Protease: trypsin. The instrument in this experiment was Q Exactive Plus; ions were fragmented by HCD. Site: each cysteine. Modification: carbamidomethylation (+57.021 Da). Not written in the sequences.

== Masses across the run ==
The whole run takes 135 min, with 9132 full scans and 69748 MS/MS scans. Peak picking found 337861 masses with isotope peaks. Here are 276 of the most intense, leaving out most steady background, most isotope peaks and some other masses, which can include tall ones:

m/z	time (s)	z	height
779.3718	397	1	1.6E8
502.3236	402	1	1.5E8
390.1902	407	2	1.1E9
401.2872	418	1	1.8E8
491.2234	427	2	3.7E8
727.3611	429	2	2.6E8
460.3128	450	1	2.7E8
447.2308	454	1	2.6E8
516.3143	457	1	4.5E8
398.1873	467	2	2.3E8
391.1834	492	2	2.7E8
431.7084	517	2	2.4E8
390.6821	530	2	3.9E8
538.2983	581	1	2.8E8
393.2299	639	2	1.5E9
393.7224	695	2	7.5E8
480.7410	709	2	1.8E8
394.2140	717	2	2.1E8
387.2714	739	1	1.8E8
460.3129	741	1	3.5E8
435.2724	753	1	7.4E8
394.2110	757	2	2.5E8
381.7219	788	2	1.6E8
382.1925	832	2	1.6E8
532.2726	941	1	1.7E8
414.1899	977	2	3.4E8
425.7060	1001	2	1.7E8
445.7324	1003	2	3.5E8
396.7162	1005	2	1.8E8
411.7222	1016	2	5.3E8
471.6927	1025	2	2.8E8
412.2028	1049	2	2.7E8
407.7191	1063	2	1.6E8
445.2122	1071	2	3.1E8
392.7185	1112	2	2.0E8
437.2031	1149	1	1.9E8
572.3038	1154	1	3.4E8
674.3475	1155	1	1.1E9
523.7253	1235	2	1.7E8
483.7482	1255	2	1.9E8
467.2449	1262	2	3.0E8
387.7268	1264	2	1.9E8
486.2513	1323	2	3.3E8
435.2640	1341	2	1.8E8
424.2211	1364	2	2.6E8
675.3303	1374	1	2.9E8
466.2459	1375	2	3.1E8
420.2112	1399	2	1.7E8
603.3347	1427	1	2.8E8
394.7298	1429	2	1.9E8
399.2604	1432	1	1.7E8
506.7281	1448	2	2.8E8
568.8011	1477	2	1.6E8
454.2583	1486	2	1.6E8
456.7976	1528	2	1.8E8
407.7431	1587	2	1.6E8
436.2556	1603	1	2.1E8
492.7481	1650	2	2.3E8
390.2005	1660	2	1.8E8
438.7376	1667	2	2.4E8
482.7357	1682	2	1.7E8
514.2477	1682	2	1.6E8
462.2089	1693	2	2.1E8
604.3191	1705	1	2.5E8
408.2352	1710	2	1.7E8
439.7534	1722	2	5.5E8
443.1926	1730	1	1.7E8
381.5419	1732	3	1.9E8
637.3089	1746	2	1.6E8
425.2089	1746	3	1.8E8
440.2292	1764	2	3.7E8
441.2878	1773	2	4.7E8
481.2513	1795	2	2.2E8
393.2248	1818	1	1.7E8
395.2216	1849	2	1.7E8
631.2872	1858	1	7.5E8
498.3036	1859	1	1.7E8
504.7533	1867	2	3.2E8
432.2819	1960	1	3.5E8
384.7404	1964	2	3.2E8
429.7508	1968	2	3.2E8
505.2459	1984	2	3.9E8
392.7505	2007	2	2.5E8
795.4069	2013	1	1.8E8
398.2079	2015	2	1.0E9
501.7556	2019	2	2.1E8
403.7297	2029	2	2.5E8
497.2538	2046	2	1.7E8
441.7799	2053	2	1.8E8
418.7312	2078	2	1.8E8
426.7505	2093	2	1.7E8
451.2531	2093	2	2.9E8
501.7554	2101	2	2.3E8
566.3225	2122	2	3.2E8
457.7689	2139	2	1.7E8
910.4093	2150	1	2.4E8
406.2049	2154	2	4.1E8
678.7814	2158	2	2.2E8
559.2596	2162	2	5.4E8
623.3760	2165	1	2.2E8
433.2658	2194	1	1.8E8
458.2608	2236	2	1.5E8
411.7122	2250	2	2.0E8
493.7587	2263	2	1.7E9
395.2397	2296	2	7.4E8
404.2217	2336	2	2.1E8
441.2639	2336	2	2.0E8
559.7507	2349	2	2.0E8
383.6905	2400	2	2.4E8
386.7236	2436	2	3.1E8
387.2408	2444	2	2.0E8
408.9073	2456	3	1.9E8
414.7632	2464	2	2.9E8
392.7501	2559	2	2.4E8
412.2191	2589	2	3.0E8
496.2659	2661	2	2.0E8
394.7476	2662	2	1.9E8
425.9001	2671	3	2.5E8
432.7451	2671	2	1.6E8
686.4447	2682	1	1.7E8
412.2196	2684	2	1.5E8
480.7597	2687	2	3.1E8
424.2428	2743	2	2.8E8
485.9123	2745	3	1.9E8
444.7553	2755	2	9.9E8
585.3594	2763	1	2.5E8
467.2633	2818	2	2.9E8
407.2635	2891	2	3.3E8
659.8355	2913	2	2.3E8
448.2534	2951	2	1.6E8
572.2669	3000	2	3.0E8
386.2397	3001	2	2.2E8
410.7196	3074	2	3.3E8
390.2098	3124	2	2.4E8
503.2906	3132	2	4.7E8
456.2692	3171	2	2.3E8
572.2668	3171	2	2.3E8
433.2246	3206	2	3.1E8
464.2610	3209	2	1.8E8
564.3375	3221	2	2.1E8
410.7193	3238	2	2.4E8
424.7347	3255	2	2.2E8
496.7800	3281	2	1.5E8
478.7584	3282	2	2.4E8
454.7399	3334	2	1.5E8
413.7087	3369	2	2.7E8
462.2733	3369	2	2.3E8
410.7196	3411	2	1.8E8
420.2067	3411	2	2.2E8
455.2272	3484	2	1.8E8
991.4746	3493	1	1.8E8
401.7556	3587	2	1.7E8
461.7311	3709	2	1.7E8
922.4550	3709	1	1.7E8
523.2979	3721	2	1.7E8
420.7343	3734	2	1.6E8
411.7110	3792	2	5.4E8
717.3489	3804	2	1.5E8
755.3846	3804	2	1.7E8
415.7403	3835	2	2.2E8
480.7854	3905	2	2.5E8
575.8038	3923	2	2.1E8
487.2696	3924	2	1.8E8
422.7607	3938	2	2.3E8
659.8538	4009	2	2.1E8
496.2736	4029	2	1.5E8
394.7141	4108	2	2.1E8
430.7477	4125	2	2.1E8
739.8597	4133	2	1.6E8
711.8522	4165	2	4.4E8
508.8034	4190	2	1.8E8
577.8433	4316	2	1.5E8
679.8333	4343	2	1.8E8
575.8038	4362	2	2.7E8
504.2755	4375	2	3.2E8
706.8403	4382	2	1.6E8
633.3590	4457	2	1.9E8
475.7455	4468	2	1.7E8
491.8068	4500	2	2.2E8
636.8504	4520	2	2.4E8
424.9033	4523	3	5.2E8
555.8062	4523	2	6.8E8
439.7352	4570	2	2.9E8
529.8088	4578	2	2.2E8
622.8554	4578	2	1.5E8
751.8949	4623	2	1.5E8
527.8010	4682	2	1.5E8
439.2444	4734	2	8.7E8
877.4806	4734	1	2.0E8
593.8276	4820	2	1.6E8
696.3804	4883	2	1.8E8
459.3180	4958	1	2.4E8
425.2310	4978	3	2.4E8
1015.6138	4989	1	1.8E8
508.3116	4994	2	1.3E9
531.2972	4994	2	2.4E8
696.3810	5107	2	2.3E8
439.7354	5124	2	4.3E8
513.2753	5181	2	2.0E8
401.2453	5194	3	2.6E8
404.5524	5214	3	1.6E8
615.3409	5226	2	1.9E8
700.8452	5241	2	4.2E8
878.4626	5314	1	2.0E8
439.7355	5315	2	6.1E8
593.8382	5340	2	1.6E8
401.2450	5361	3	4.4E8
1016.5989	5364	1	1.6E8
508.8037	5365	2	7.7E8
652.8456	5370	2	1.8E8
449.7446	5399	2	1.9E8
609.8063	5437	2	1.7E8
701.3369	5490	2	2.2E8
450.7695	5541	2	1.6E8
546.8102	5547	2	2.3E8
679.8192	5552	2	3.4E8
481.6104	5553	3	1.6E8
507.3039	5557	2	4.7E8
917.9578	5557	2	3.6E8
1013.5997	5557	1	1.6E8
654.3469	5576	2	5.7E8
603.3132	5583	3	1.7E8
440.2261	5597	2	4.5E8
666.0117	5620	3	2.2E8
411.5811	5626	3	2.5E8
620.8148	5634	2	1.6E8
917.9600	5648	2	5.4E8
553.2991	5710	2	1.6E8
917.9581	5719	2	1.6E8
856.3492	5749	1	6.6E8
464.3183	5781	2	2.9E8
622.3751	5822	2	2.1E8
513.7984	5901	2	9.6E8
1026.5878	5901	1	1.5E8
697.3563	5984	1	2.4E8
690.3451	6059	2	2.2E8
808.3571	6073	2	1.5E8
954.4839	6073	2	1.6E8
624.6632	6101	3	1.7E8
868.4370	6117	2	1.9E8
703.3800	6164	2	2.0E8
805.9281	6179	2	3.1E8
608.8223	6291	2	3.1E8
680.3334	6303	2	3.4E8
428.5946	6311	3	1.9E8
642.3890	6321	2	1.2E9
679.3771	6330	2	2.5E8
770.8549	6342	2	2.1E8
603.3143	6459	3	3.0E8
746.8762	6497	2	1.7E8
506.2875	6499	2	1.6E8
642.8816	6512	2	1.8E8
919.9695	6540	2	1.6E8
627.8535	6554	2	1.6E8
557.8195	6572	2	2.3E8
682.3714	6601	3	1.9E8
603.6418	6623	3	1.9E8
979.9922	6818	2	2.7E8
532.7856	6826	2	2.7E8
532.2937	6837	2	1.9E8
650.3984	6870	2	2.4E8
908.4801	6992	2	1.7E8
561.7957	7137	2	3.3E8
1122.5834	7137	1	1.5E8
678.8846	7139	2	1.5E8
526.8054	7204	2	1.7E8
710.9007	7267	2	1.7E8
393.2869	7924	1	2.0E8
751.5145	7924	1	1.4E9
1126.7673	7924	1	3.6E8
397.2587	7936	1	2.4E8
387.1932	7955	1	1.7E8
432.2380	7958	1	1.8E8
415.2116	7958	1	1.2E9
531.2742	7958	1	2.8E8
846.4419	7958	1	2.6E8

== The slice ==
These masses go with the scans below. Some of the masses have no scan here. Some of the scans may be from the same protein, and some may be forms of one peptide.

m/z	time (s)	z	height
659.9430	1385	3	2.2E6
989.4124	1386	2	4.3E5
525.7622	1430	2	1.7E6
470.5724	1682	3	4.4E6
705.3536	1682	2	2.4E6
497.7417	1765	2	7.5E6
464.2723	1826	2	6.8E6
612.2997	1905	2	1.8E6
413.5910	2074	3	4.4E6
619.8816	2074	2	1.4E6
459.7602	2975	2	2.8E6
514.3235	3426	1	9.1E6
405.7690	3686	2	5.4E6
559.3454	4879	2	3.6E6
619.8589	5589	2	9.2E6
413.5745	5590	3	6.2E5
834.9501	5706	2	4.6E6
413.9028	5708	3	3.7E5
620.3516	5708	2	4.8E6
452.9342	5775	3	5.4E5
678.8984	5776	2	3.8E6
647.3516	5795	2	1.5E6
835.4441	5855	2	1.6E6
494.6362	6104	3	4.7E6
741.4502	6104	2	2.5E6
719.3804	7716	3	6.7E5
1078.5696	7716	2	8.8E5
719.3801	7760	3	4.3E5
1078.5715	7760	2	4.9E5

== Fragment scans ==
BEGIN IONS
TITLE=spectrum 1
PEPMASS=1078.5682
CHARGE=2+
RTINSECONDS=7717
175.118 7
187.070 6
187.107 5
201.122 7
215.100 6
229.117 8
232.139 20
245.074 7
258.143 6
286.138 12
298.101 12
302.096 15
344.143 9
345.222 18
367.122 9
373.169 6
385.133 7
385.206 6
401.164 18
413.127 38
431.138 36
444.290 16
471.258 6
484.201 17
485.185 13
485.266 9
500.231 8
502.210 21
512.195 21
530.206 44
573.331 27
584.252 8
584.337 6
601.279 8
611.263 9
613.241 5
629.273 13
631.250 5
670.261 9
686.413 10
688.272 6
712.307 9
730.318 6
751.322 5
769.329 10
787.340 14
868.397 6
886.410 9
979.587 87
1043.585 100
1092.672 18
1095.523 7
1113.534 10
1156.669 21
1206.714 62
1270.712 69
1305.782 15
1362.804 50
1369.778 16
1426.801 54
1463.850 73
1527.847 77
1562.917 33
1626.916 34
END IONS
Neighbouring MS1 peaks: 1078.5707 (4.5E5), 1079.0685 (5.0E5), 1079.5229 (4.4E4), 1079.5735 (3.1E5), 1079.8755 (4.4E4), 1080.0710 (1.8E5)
Top hit: unidentified

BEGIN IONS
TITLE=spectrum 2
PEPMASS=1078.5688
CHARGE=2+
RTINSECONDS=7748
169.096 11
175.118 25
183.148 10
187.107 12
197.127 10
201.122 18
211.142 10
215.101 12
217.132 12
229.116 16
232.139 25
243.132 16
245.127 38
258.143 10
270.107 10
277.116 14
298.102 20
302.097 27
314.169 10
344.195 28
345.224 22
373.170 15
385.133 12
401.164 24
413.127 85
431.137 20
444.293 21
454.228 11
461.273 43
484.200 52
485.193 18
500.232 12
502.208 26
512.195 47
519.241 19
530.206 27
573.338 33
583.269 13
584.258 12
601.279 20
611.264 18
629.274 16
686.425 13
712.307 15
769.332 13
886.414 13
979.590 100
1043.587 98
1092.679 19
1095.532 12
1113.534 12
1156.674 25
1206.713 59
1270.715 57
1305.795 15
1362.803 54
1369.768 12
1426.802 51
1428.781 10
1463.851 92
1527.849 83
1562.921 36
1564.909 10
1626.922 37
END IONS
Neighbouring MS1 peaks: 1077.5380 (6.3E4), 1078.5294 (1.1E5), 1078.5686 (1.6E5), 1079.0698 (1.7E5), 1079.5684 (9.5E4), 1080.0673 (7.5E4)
Top hit: unknown

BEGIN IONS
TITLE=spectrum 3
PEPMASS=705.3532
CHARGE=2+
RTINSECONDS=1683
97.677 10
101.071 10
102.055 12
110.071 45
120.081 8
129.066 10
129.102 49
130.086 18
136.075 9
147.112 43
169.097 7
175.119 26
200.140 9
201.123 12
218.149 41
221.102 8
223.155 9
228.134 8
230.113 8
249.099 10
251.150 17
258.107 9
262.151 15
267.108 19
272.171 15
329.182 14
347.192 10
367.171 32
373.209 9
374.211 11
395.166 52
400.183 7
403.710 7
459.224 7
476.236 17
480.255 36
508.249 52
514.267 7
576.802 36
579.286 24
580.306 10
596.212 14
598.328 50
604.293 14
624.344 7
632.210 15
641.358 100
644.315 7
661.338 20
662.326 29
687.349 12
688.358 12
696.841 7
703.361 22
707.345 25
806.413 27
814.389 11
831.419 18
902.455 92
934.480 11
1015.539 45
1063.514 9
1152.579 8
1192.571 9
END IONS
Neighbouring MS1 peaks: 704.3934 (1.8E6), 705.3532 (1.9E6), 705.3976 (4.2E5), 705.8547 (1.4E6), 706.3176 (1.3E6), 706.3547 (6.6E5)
Top hit: unidentified

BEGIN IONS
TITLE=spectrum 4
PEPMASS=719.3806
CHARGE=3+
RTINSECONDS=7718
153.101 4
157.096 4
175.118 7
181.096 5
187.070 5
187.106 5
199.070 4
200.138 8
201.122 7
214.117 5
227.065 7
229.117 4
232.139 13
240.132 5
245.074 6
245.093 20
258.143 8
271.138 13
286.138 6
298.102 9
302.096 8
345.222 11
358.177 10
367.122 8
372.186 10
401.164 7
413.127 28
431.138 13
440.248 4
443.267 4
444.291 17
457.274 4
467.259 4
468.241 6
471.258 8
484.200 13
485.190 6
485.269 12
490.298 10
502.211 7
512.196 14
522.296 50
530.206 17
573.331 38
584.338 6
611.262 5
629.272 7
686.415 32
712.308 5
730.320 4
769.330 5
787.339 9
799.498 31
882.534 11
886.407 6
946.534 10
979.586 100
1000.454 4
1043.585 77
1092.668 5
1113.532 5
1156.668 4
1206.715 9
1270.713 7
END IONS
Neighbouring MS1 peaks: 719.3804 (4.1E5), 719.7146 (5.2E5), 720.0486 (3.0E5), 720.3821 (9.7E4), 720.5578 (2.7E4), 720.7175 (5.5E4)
Top hit: no reliable match

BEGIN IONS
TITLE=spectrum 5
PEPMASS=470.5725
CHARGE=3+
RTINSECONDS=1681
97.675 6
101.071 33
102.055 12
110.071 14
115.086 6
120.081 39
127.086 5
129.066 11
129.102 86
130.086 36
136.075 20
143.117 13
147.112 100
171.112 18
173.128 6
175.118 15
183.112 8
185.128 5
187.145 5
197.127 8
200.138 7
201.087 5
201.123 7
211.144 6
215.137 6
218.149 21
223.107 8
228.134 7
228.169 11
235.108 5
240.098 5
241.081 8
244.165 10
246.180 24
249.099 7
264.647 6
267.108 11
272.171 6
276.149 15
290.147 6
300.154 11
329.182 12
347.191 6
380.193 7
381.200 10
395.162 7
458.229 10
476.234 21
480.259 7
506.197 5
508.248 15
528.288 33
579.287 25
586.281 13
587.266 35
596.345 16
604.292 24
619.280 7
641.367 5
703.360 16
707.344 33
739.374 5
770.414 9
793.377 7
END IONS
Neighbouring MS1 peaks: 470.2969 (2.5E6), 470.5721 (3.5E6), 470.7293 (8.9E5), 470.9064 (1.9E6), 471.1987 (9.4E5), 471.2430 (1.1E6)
Top hit: no reliable match

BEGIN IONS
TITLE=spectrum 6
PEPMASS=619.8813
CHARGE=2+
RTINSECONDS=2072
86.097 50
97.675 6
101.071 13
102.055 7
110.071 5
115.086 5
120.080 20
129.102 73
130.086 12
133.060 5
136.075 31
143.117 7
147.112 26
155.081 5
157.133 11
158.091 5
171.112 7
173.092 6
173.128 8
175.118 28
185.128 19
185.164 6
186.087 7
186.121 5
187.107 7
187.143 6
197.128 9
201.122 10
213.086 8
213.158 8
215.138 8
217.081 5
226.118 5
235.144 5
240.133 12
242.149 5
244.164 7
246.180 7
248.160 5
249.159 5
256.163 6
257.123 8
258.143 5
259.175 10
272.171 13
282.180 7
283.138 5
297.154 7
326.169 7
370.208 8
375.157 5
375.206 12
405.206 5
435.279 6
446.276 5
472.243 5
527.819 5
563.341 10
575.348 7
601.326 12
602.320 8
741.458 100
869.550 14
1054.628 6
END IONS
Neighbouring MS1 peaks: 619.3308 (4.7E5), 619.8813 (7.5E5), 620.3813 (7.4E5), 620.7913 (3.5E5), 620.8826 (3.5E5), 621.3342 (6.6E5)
Top hit: IAGQKPVVTVAR (99%)
What each peak is:
175.118	y_1
741.458	y_7
869.550	y_8
435.279	y_8 2+
1054.628	y_10
527.819	y_10 2+
563.341	y_11 2+
185.128	b_2
242.149	b_3
370.208	b_4
158.091	y_1-NH3
157.133	a_2
257.123	internal-AGQ
86.097	immonium L/I
101.071	immonium Q

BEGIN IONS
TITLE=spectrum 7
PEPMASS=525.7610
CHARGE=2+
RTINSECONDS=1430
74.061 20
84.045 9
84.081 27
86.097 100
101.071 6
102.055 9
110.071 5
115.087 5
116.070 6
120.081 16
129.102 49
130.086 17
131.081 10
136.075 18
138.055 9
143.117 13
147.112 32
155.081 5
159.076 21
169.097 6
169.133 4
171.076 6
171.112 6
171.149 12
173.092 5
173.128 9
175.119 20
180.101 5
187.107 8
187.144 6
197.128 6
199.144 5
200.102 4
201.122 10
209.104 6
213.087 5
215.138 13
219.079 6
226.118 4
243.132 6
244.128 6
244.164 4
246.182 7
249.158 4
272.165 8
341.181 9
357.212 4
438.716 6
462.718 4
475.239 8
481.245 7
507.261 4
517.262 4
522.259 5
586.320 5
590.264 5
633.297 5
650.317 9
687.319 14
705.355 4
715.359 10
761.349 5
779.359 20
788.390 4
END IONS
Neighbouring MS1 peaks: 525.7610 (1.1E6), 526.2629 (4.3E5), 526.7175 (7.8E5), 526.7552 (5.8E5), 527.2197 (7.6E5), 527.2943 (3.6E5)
Top hit: TGLQ(+0.98)QM(+15.99)EVK (98%)
What each peak is:
147.112	y_1
246.182	y_2
522.259	y_4
650.317	y_5
779.359	y_6
475.239	y_8 2+
159.076	b_2
129.102	y_1-H2O
130.086	y_1-NH3
357.212	y_3-H2O
586.320	y_5-CH4SO
633.297	y_5-NH3
715.359	y_6-CH4SO
761.349	y_6-H2O
74.061	a_1
131.081	a_2
244.164	a_3
84.045	immonium E-H2O
84.081	immonium K-NH3
86.097	immonium L/I
101.071	immonium Q
102.055	immonium E

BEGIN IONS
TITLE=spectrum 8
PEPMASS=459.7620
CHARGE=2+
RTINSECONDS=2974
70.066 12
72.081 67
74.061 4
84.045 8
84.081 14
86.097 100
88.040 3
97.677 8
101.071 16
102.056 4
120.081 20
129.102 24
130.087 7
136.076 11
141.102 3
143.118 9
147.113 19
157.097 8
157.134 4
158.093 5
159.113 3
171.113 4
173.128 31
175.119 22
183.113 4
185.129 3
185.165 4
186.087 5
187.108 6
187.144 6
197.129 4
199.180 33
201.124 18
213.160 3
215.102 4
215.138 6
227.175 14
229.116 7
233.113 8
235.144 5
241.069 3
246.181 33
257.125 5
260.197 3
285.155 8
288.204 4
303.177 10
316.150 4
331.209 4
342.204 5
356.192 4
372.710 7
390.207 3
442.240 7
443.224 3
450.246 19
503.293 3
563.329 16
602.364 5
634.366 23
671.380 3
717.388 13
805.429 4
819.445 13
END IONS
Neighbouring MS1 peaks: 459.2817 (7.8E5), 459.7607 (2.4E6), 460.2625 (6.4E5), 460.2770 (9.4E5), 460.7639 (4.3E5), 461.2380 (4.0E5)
Top hit: VGQAIFGAR (99%)
What each peak is:
175.119	y_1
303.177	y_3
450.246	y_4
563.329	y_5
634.366	y_6
819.445	y_8
157.097	b_2
285.155	b_3
356.192	b_4
158.093	y_1-NH3
129.102	a_2
157.134	internal-AI-CO
185.129	internal-AI
186.087	internal-GQ
257.125	internal-GQA
72.081	immonium V
84.045	immonium Q-NH3
86.097	immonium L/I
101.071	immonium Q
120.081	immonium F

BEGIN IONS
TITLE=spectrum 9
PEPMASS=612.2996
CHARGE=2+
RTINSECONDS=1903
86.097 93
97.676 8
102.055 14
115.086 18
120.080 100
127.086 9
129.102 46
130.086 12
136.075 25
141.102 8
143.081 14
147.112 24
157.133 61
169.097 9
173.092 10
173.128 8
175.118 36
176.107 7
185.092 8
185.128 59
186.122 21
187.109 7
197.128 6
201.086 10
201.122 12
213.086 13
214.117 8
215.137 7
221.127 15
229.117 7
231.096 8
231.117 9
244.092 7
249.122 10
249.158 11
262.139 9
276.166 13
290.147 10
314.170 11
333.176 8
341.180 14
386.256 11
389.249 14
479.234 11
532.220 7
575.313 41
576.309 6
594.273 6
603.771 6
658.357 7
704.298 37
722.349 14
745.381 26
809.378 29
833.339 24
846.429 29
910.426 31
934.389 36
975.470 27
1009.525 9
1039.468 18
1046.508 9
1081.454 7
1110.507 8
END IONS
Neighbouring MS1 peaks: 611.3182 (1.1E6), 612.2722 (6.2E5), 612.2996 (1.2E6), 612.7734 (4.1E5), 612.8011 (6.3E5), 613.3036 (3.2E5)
Top hit: LAETSM(+15.99)GELTR (99%)
What each peak is:
175.118	y_1
276.166	y_2
389.249	y_3
575.313	y_5
722.349	y_6
809.378	y_7
910.426	y_8
1039.468	y_9
1110.507	y_10
185.128	b_2
314.170	b_3
745.381	y_7-CH4SO
846.429	y_8-CH4SO
975.470	y_9-CH4SO
1046.508	y_10-CH4SO
157.133	a_2
86.097	immonium L/I
102.055	immonium E

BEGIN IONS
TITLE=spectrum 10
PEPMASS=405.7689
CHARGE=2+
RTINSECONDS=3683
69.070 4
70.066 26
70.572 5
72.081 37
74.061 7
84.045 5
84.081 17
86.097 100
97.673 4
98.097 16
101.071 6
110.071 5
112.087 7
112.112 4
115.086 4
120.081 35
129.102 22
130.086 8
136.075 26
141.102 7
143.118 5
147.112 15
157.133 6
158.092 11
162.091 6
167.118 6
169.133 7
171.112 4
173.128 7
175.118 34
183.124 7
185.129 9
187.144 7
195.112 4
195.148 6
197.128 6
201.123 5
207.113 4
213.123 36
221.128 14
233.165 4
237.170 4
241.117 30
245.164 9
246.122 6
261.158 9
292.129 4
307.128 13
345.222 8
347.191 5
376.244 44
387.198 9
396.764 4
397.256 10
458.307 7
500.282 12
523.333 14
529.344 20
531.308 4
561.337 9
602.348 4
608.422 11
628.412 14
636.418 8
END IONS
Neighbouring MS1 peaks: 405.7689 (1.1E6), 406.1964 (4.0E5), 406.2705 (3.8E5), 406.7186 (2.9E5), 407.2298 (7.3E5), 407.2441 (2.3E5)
Top hit: (+26.02)-RVALGIR (80%)
What each peak is:
175.118	y_1
345.222	y_3
458.307	y_4
529.344	y_5
628.412	y_6
183.124	b_1
523.333	b_5
636.418	b_6
158.092	y_1-NH3
608.422	a_6
396.764	p-H2O 2+
397.256	p-NH3 2+
72.081	immonium V
86.097	immonium L/I
112.087	immonium R-NH3

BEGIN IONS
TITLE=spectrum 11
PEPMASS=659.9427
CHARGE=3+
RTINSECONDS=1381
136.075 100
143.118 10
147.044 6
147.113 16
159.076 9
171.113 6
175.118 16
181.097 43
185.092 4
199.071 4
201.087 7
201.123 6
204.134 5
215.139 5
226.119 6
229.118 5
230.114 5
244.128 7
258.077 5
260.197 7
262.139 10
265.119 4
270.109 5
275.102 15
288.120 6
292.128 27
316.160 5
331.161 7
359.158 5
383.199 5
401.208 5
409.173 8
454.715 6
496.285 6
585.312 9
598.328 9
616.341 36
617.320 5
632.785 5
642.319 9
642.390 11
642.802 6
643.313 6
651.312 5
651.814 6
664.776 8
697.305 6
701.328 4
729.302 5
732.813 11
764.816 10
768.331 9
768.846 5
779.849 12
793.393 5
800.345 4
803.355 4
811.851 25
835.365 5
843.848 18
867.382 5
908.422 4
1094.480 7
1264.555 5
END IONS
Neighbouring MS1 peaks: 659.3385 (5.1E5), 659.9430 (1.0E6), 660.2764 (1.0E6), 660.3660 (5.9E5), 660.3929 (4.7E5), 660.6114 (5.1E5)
Top hit: YQSAAESM(+15.99)ADDREVM(+15.99)DK (99%)
What each peak is:
147.113	y_1
262.139	y_2
409.173	y_3
793.393	y_6
908.422	y_7
454.715	y_7 2+
1094.480	y_9
664.776	y_11 2+
729.302	y_12 2+
764.816	y_13 2+
800.345	y_14 2+
843.848	y_15 2+
292.128	b_2
244.128	y_2-H2O
1264.555	y_11-CH4SO
732.813	y_13-CH4SO 2+
768.331	y_14-CH4SO 2+
811.851	y_15-CH4SO 2+
275.102	b_2-NH3
230.114	internal-SAA
270.109	internal-AES-H2O
288.120	internal-AES
359.158	internal-SAAE
136.075	immonium Y

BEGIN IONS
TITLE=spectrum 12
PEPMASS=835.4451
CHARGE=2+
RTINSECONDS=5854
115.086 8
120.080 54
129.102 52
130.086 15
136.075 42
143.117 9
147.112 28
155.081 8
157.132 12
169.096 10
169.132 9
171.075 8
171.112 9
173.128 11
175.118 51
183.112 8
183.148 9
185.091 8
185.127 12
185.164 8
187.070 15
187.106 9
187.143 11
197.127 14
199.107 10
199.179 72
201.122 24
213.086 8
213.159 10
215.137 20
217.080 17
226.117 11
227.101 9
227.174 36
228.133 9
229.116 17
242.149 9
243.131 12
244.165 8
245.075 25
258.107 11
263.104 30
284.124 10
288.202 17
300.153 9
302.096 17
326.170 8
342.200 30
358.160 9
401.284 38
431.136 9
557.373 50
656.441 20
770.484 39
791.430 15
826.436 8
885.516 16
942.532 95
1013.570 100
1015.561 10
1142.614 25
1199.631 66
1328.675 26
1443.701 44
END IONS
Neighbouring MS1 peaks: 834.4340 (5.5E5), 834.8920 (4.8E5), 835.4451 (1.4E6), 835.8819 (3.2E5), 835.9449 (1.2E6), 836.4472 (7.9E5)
Top hit: LLDEGQ(+0.98)AGDNVGVLLR (99%)
What each peak is:
175.118	y_1
288.202	y_2
401.284	y_3
557.373	y_5
656.441	y_6
770.484	y_7
885.516	y_8
942.532	y_9
1013.570	y_10
1142.614	y_11
1199.631	y_12
1328.675	y_13
1443.701	y_14
227.174	b_2
342.200	b_3
199.179	a_2
826.436	p-H2O 2+
185.164	internal-VL-CO
187.070	internal-EG
201.122	internal-LD-CO
213.159	internal-VL
217.080	internal-DE-CO
229.116	internal-LD
245.075	internal-DE
258.107	internal-GQ(+0.98)A
302.096	internal-DEG
358.160	internal-LDE
431.136	internal-DEGQ(+0.98)

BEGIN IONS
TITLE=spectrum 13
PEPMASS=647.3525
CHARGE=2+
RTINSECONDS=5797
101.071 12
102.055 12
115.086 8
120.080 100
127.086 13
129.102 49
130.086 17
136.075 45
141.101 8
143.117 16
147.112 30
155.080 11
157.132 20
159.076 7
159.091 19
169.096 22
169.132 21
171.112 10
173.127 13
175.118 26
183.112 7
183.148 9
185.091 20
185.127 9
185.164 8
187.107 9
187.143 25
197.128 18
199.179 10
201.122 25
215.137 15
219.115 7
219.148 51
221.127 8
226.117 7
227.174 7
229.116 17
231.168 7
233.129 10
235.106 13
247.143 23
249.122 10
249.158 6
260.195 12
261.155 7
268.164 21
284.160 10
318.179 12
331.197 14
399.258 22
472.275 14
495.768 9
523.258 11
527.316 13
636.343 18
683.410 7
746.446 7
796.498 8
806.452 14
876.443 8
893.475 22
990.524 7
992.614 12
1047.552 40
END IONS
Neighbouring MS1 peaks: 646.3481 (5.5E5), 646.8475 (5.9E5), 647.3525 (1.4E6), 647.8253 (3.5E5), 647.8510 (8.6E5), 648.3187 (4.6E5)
Top hit: FVGPSGLLNAYR (99%)
What each peak is:
175.118	y_1
523.258	y_4
636.343	y_5
806.452	y_7
893.475	y_8
990.524	y_9
495.768	y_9 2+
1047.552	y_10
247.143	b_2
876.443	y_8-NH3
219.148	a_2
120.080	immonium F
136.075	immonium Y

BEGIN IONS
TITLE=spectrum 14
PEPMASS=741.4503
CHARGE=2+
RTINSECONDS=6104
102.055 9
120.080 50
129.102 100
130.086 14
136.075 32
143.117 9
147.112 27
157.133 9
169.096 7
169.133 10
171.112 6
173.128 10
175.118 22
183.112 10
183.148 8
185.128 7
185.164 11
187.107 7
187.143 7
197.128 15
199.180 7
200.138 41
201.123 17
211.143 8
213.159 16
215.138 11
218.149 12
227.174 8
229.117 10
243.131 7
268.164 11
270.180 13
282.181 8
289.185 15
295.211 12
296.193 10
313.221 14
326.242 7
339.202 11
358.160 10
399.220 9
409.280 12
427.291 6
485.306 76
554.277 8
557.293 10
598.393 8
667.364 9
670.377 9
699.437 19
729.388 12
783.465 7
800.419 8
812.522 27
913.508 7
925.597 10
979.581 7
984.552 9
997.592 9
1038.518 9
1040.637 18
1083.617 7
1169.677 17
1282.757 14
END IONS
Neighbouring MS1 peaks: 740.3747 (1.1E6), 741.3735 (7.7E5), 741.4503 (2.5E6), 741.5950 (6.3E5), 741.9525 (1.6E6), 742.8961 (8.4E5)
Top hit: AKLEDILTIPVAAK (99%)
What each peak is:
147.112	y_1
218.149	y_2
289.185	y_3
485.306	y_5
598.393	y_6
699.437	y_7
812.522	y_8
925.597	y_9
1040.637	y_10
1169.677	y_11
1282.757	y_12
200.138	b_2
313.221	b_3
557.293	b_5
670.377	b_6
783.465	b_7
997.592	b_9
129.102	y_1-H2O
130.086	y_1-NH3
201.123	y_2-NH3
183.112	b_2-NH3
295.211	b_3-H2O
296.193	b_3-NH3
979.581	b_9-H2O
143.117	internal-VA-CO
169.133	internal-PV-CO
171.112	internal-VA
183.148	internal-IP-CO
187.143	internal-LT-CO
197.128	internal-PV
199.180	internal-IL-CO
211.143	internal-IP
215.138	internal-LT
227.174	internal-IL
229.117	internal-DI
243.131	internal-LE
268.164	internal-PVA
339.202	internal-PVAA
358.160	internal-LED
102.055	immonium E

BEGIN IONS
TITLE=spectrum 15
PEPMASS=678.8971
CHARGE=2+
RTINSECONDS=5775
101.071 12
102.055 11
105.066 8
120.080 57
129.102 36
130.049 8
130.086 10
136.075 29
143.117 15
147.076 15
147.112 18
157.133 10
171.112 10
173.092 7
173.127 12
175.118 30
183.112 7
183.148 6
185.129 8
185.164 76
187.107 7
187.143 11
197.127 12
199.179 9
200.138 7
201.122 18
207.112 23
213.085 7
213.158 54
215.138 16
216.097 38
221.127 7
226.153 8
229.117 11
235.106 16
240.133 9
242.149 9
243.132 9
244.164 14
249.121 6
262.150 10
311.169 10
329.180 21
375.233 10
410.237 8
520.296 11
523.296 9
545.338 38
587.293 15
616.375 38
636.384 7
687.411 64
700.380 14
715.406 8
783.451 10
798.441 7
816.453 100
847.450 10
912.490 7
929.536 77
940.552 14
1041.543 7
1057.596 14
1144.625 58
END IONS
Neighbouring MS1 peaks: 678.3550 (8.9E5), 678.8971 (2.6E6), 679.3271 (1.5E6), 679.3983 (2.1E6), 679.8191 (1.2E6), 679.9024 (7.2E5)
Top hit: VLSQLEAAGLLSR (99%)
What each peak is:
175.118	y_1
262.150	y_2
375.233	y_3
545.338	y_5
616.375	y_6
687.411	y_7
816.453	y_8
929.536	y_9
1057.596	y_10
1144.625	y_11
213.158	b_2
798.441	y_8-H2O
520.296	y_10-H2O 2+
410.237	b_4-H2O
185.164	a_2
143.117	internal-GL-CO
171.112	internal-GL
173.127	internal-LS-CO
183.112	internal-LS-H2O
201.122	internal-LS
215.138	internal-LE-CO
216.097	internal-SQ
242.149	internal-QL
243.132	internal-LE
311.169	internal-LSQ-H2O
329.180	internal-LSQ
101.071	immonium Q
102.055	immonium E

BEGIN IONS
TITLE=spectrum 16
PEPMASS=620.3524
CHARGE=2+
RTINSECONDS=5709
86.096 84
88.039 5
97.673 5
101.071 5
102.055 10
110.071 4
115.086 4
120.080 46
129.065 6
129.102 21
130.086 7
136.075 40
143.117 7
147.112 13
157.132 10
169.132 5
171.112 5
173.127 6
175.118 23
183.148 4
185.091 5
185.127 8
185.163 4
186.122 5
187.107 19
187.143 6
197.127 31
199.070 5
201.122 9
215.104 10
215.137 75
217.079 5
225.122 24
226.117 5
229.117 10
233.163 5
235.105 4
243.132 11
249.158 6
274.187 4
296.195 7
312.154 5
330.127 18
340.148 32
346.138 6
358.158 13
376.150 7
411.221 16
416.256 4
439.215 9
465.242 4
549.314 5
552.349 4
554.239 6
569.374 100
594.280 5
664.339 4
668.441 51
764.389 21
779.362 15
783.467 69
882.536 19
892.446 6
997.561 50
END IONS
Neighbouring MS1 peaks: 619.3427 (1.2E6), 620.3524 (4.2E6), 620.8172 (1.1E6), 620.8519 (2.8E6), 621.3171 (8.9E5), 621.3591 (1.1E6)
Top hit: EIN(+0.98)VDVPVVVR (99%)
What each peak is:
175.118	y_1
274.187	y_2
569.374	y_5
668.441	y_6
783.467	y_7
882.536	y_8
997.561	y_9
243.132	b_2
358.158	b_3
552.349	y_5-NH3
225.122	b_2-H2O
340.148	b_3-H2O
439.215	b_4-H2O
554.239	b_5-H2O
102.055	a_1
215.137	a_2
169.132	internal-VP-CO
197.127	internal-VP
201.122	internal-IN(+0.98)-CO
229.117	internal-IN(+0.98)
296.195	internal-VPV
312.154	internal-DVP
330.127	internal-N(+0.98)VD
411.221	internal-VDVP
86.096	immonium L/I
88.039	immonium D

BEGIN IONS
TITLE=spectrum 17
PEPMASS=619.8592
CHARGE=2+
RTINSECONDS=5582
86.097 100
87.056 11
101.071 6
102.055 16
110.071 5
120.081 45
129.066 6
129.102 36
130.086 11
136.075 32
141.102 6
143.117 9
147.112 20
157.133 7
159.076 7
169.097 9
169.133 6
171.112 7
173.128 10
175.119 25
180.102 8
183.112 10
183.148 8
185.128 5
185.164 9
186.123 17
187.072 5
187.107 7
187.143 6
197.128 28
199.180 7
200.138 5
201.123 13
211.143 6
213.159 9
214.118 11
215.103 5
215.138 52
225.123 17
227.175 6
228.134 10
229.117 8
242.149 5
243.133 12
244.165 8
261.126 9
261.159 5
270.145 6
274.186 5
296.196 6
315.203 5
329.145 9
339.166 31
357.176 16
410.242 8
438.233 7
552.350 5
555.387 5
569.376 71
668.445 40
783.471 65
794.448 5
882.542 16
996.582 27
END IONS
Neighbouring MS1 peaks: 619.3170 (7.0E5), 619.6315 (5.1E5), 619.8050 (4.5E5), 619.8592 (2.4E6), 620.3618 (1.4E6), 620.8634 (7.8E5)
Compared with scan 16, the neutral mass is about 0.99 Da lighter. Shared peaks include scan 16's b_2, y_1, y_2, y_5, y_6, y_7 and y_8. Shifted by that mass: scan 16's b_3 to 357.176, y_9 to 996.582.
Top hit: EINVDVPVVVR (99%)
What each peak is:
175.119	y_1
274.186	y_2
569.376	y_5
668.445	y_6
783.471	y_7
882.542	y_8
996.582	y_9
243.133	b_2
357.176	b_3
552.350	y_5-NH3
225.123	b_2-H2O
339.166	b_3-H2O
438.233	b_4-H2O
102.055	a_1
215.138	a_2
169.133	internal-VP-CO
186.123	internal-NV-CO
187.107	internal-VD-CO
197.128	internal-VP
200.138	internal-IN-CO
214.118	internal-NV
215.103	internal-VD
228.134	internal-IN
296.196	internal-VPV
329.145	internal-NVD
86.097	immonium L/I
87.056	immonium N

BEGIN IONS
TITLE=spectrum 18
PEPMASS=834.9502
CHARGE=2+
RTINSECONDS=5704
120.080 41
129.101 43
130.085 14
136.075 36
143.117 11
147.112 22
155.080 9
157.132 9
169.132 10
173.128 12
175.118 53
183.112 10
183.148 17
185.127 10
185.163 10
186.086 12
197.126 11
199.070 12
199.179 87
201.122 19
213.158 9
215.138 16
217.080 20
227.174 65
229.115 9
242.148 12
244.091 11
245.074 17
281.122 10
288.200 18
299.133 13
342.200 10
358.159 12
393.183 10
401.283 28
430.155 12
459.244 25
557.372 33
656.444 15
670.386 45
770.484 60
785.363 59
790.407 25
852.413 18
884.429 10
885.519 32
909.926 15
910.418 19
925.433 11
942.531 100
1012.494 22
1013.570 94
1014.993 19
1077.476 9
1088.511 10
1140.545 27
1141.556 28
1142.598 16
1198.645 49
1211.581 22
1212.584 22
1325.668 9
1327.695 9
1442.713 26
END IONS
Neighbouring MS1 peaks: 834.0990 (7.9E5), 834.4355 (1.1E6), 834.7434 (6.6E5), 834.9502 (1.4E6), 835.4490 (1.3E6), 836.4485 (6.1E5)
Compared with scan 12, the neutral mass is about 0.99 Da lighter. The peaks in common include scan 12's y_2, y_3, y_5, y_6, y_7, y_8, y_9 and y_10. Moved by the same mass: scan 12's y_12 to 1198.645, y_13 to 1327.695, y_14 to 1442.713.
Top hit: LLDEGQAGDNVGVLLR (99%)
What each peak is:
175.118	y_1
288.200	y_2
401.283	y_3
557.372	y_5
656.444	y_6
770.484	y_7
885.519	y_8
942.531	y_9
1013.570	y_10
1198.645	y_12
1327.695	y_13
1442.713	y_14
227.174	b_2
342.200	b_3
199.179	a_2
185.163	internal-VL-CO
186.086	internal-GQ
201.122	internal-LD-CO
213.158	internal-VL
217.080	internal-DE-CO
229.115	internal-LD
244.091	internal-AGD
245.074	internal-DE
358.159	internal-LDE
430.155	internal-DEGQ

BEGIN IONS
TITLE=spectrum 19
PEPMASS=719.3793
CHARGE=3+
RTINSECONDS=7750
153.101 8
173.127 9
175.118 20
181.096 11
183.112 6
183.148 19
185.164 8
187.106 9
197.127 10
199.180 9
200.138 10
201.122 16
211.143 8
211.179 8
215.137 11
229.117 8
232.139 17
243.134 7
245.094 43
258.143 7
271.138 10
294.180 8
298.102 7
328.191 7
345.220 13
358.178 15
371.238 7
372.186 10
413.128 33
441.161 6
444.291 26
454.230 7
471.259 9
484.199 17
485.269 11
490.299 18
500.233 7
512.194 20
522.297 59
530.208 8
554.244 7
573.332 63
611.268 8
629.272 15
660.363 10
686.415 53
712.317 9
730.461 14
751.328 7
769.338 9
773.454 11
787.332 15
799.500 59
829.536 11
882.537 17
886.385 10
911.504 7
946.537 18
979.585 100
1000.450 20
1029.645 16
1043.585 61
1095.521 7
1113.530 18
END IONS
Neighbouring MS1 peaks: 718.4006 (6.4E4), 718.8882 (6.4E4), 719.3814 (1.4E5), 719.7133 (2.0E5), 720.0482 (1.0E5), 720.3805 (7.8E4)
Top hit: none found

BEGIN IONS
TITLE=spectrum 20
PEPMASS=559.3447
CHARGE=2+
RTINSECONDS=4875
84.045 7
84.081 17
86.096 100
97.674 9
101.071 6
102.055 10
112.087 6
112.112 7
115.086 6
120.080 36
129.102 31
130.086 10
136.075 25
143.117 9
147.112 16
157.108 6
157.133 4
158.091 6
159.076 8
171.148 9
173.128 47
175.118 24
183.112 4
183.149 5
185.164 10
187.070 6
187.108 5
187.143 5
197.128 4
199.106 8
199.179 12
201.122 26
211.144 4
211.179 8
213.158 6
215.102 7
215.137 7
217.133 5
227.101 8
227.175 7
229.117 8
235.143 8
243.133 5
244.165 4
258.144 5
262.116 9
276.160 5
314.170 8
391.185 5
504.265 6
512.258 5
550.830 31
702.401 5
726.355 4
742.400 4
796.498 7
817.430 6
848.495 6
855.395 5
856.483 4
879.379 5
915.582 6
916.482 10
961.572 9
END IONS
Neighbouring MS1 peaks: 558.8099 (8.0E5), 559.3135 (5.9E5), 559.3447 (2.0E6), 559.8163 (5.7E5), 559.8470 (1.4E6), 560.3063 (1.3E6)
Top hit: RLTLVGVGFR (90%)
What each peak is:
175.118	y_1
848.495	y_8
961.572	y_9
796.498	b_8
157.108	y_1-H2O
158.091	y_1-NH3
550.830	p-NH3 2+
86.096	immonium L/I
112.087	immonium R-NH3
120.080	immonium F

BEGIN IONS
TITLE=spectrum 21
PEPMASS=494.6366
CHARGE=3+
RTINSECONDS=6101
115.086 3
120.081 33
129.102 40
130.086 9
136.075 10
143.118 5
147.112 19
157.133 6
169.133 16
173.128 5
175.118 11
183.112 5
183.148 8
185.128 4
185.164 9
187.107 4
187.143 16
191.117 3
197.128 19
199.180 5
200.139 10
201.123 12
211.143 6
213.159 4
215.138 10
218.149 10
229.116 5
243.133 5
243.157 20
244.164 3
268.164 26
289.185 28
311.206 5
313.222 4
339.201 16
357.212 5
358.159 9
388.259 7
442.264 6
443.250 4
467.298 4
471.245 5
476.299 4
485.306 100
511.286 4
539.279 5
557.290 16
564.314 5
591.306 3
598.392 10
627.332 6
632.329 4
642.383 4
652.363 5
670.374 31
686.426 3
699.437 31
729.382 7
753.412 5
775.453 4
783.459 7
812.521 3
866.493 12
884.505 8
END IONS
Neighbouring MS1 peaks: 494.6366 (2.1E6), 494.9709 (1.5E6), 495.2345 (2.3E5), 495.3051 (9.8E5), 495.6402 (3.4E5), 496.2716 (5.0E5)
Same neutral mass as scan 14, in a different charge state and at about the same time. The peaks in common include scan 14's b_7, y_1, y_2, y_3, y_5, y_6, y_7 and y_8.
Top hit: AKLEDILTIPVAAK (99%)
What each peak is:
147.112	y_1
218.149	y_2
289.185	y_3
485.306	y_5
243.157	y_5 2+
598.392	y_6
699.437	y_7
812.521	y_8
200.139	b_2
313.222	b_3
442.264	b_4
557.290	b_5
670.374	b_6
783.459	b_7
884.505	b_8
129.102	y_1-H2O
130.086	y_1-NH3
201.123	y_2-NH3
183.112	b_2-NH3
539.279	b_5-H2O
652.363	b_6-H2O
866.493	b_8-H2O
642.383	a_6
169.133	internal-PV-CO
183.148	internal-IP-CO
187.143	internal-LT-CO
197.128	internal-PV
211.143	internal-IP
215.138	internal-LT
229.116	internal-DI
243.133	internal-LE
268.164	internal-PVA
339.201	internal-PVAA
358.159	internal-LED
443.250	internal-DILT
471.245	internal-LEDI

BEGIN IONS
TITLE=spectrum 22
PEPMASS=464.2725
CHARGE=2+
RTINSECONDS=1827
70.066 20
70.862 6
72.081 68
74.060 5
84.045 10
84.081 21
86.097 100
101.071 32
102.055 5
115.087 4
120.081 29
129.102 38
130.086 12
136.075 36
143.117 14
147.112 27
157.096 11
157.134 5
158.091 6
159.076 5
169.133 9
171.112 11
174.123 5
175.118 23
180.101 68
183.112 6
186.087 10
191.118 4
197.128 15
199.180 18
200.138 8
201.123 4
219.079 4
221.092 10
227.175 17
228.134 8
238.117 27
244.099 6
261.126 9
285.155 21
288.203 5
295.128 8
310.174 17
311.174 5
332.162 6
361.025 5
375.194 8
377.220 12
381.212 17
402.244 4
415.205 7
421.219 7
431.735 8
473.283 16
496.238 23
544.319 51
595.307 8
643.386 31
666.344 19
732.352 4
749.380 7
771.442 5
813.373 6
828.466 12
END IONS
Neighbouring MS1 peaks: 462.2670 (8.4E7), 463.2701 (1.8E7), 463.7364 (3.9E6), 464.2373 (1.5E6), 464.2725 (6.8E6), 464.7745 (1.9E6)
Top hit: VGQVAANIR (99%)
What each peak is:
175.118	y_1
288.203	y_2
402.244	y_3
473.283	y_4
544.319	y_5
643.386	y_6
771.442	y_7
828.466	y_8
157.096	b_2
285.155	b_3
158.091	y_1-NH3
129.102	a_2
72.081	immonium V
84.045	immonium Q-NH3
86.097	immonium L/I
101.071	immonium Q

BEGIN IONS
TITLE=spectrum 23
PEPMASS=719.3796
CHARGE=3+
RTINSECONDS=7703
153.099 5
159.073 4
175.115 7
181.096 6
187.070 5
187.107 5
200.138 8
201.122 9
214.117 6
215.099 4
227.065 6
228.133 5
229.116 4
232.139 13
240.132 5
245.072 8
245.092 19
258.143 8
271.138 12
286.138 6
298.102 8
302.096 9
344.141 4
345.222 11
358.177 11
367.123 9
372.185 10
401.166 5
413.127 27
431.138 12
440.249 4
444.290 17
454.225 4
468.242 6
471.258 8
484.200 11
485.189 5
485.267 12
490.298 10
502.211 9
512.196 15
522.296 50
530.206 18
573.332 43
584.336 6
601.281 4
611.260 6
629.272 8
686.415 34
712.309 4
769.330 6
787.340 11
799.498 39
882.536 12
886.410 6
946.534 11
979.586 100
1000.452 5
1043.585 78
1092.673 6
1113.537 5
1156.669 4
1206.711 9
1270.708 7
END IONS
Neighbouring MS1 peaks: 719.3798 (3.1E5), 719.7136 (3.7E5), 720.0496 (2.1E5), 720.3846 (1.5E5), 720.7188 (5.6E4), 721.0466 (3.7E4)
Top hit: none found

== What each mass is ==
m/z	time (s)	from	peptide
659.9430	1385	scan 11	YQSAAESM(+15.99)ADDREVM(+15.99)DK
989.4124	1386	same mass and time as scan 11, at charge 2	YQSAAESM(+15.99)ADDREVM(+15.99)DK
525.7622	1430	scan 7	TGLQ(+0.98)QM(+15.99)EVK
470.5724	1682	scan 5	unknown
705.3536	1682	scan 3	unknown
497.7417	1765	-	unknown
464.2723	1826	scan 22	VGQVAANIR
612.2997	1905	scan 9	LAETSM(+15.99)GELTR
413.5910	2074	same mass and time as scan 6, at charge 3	IAGQKPVVTVAR
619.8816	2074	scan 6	IAGQKPVVTVAR
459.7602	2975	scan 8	VGQAIFGAR
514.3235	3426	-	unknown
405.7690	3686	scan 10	(+26.02)-RVALGIR (uncertain)
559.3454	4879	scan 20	RLTLVGVGFR
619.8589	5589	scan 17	EINVDVPVVVR
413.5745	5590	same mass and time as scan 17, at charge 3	EINVDVPVVVR
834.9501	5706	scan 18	LLDEGQAGDNVGVLLR
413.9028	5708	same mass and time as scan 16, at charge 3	EIN(+0.98)VDVPVVVR
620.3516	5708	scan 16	EIN(+0.98)VDVPVVVR
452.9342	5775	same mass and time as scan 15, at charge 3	VLSQLEAAGLLSR
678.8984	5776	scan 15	VLSQLEAAGLLSR
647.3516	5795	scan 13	FVGPSGLLNAYR
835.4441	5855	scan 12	LLDEGQ(+0.98)AGDNVGVLLR
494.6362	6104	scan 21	AKLEDILTIPVAAK
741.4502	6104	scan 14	AKLEDILTIPVAAK
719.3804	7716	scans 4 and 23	unknown
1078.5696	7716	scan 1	unknown
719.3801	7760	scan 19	unknown
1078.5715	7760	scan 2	unknown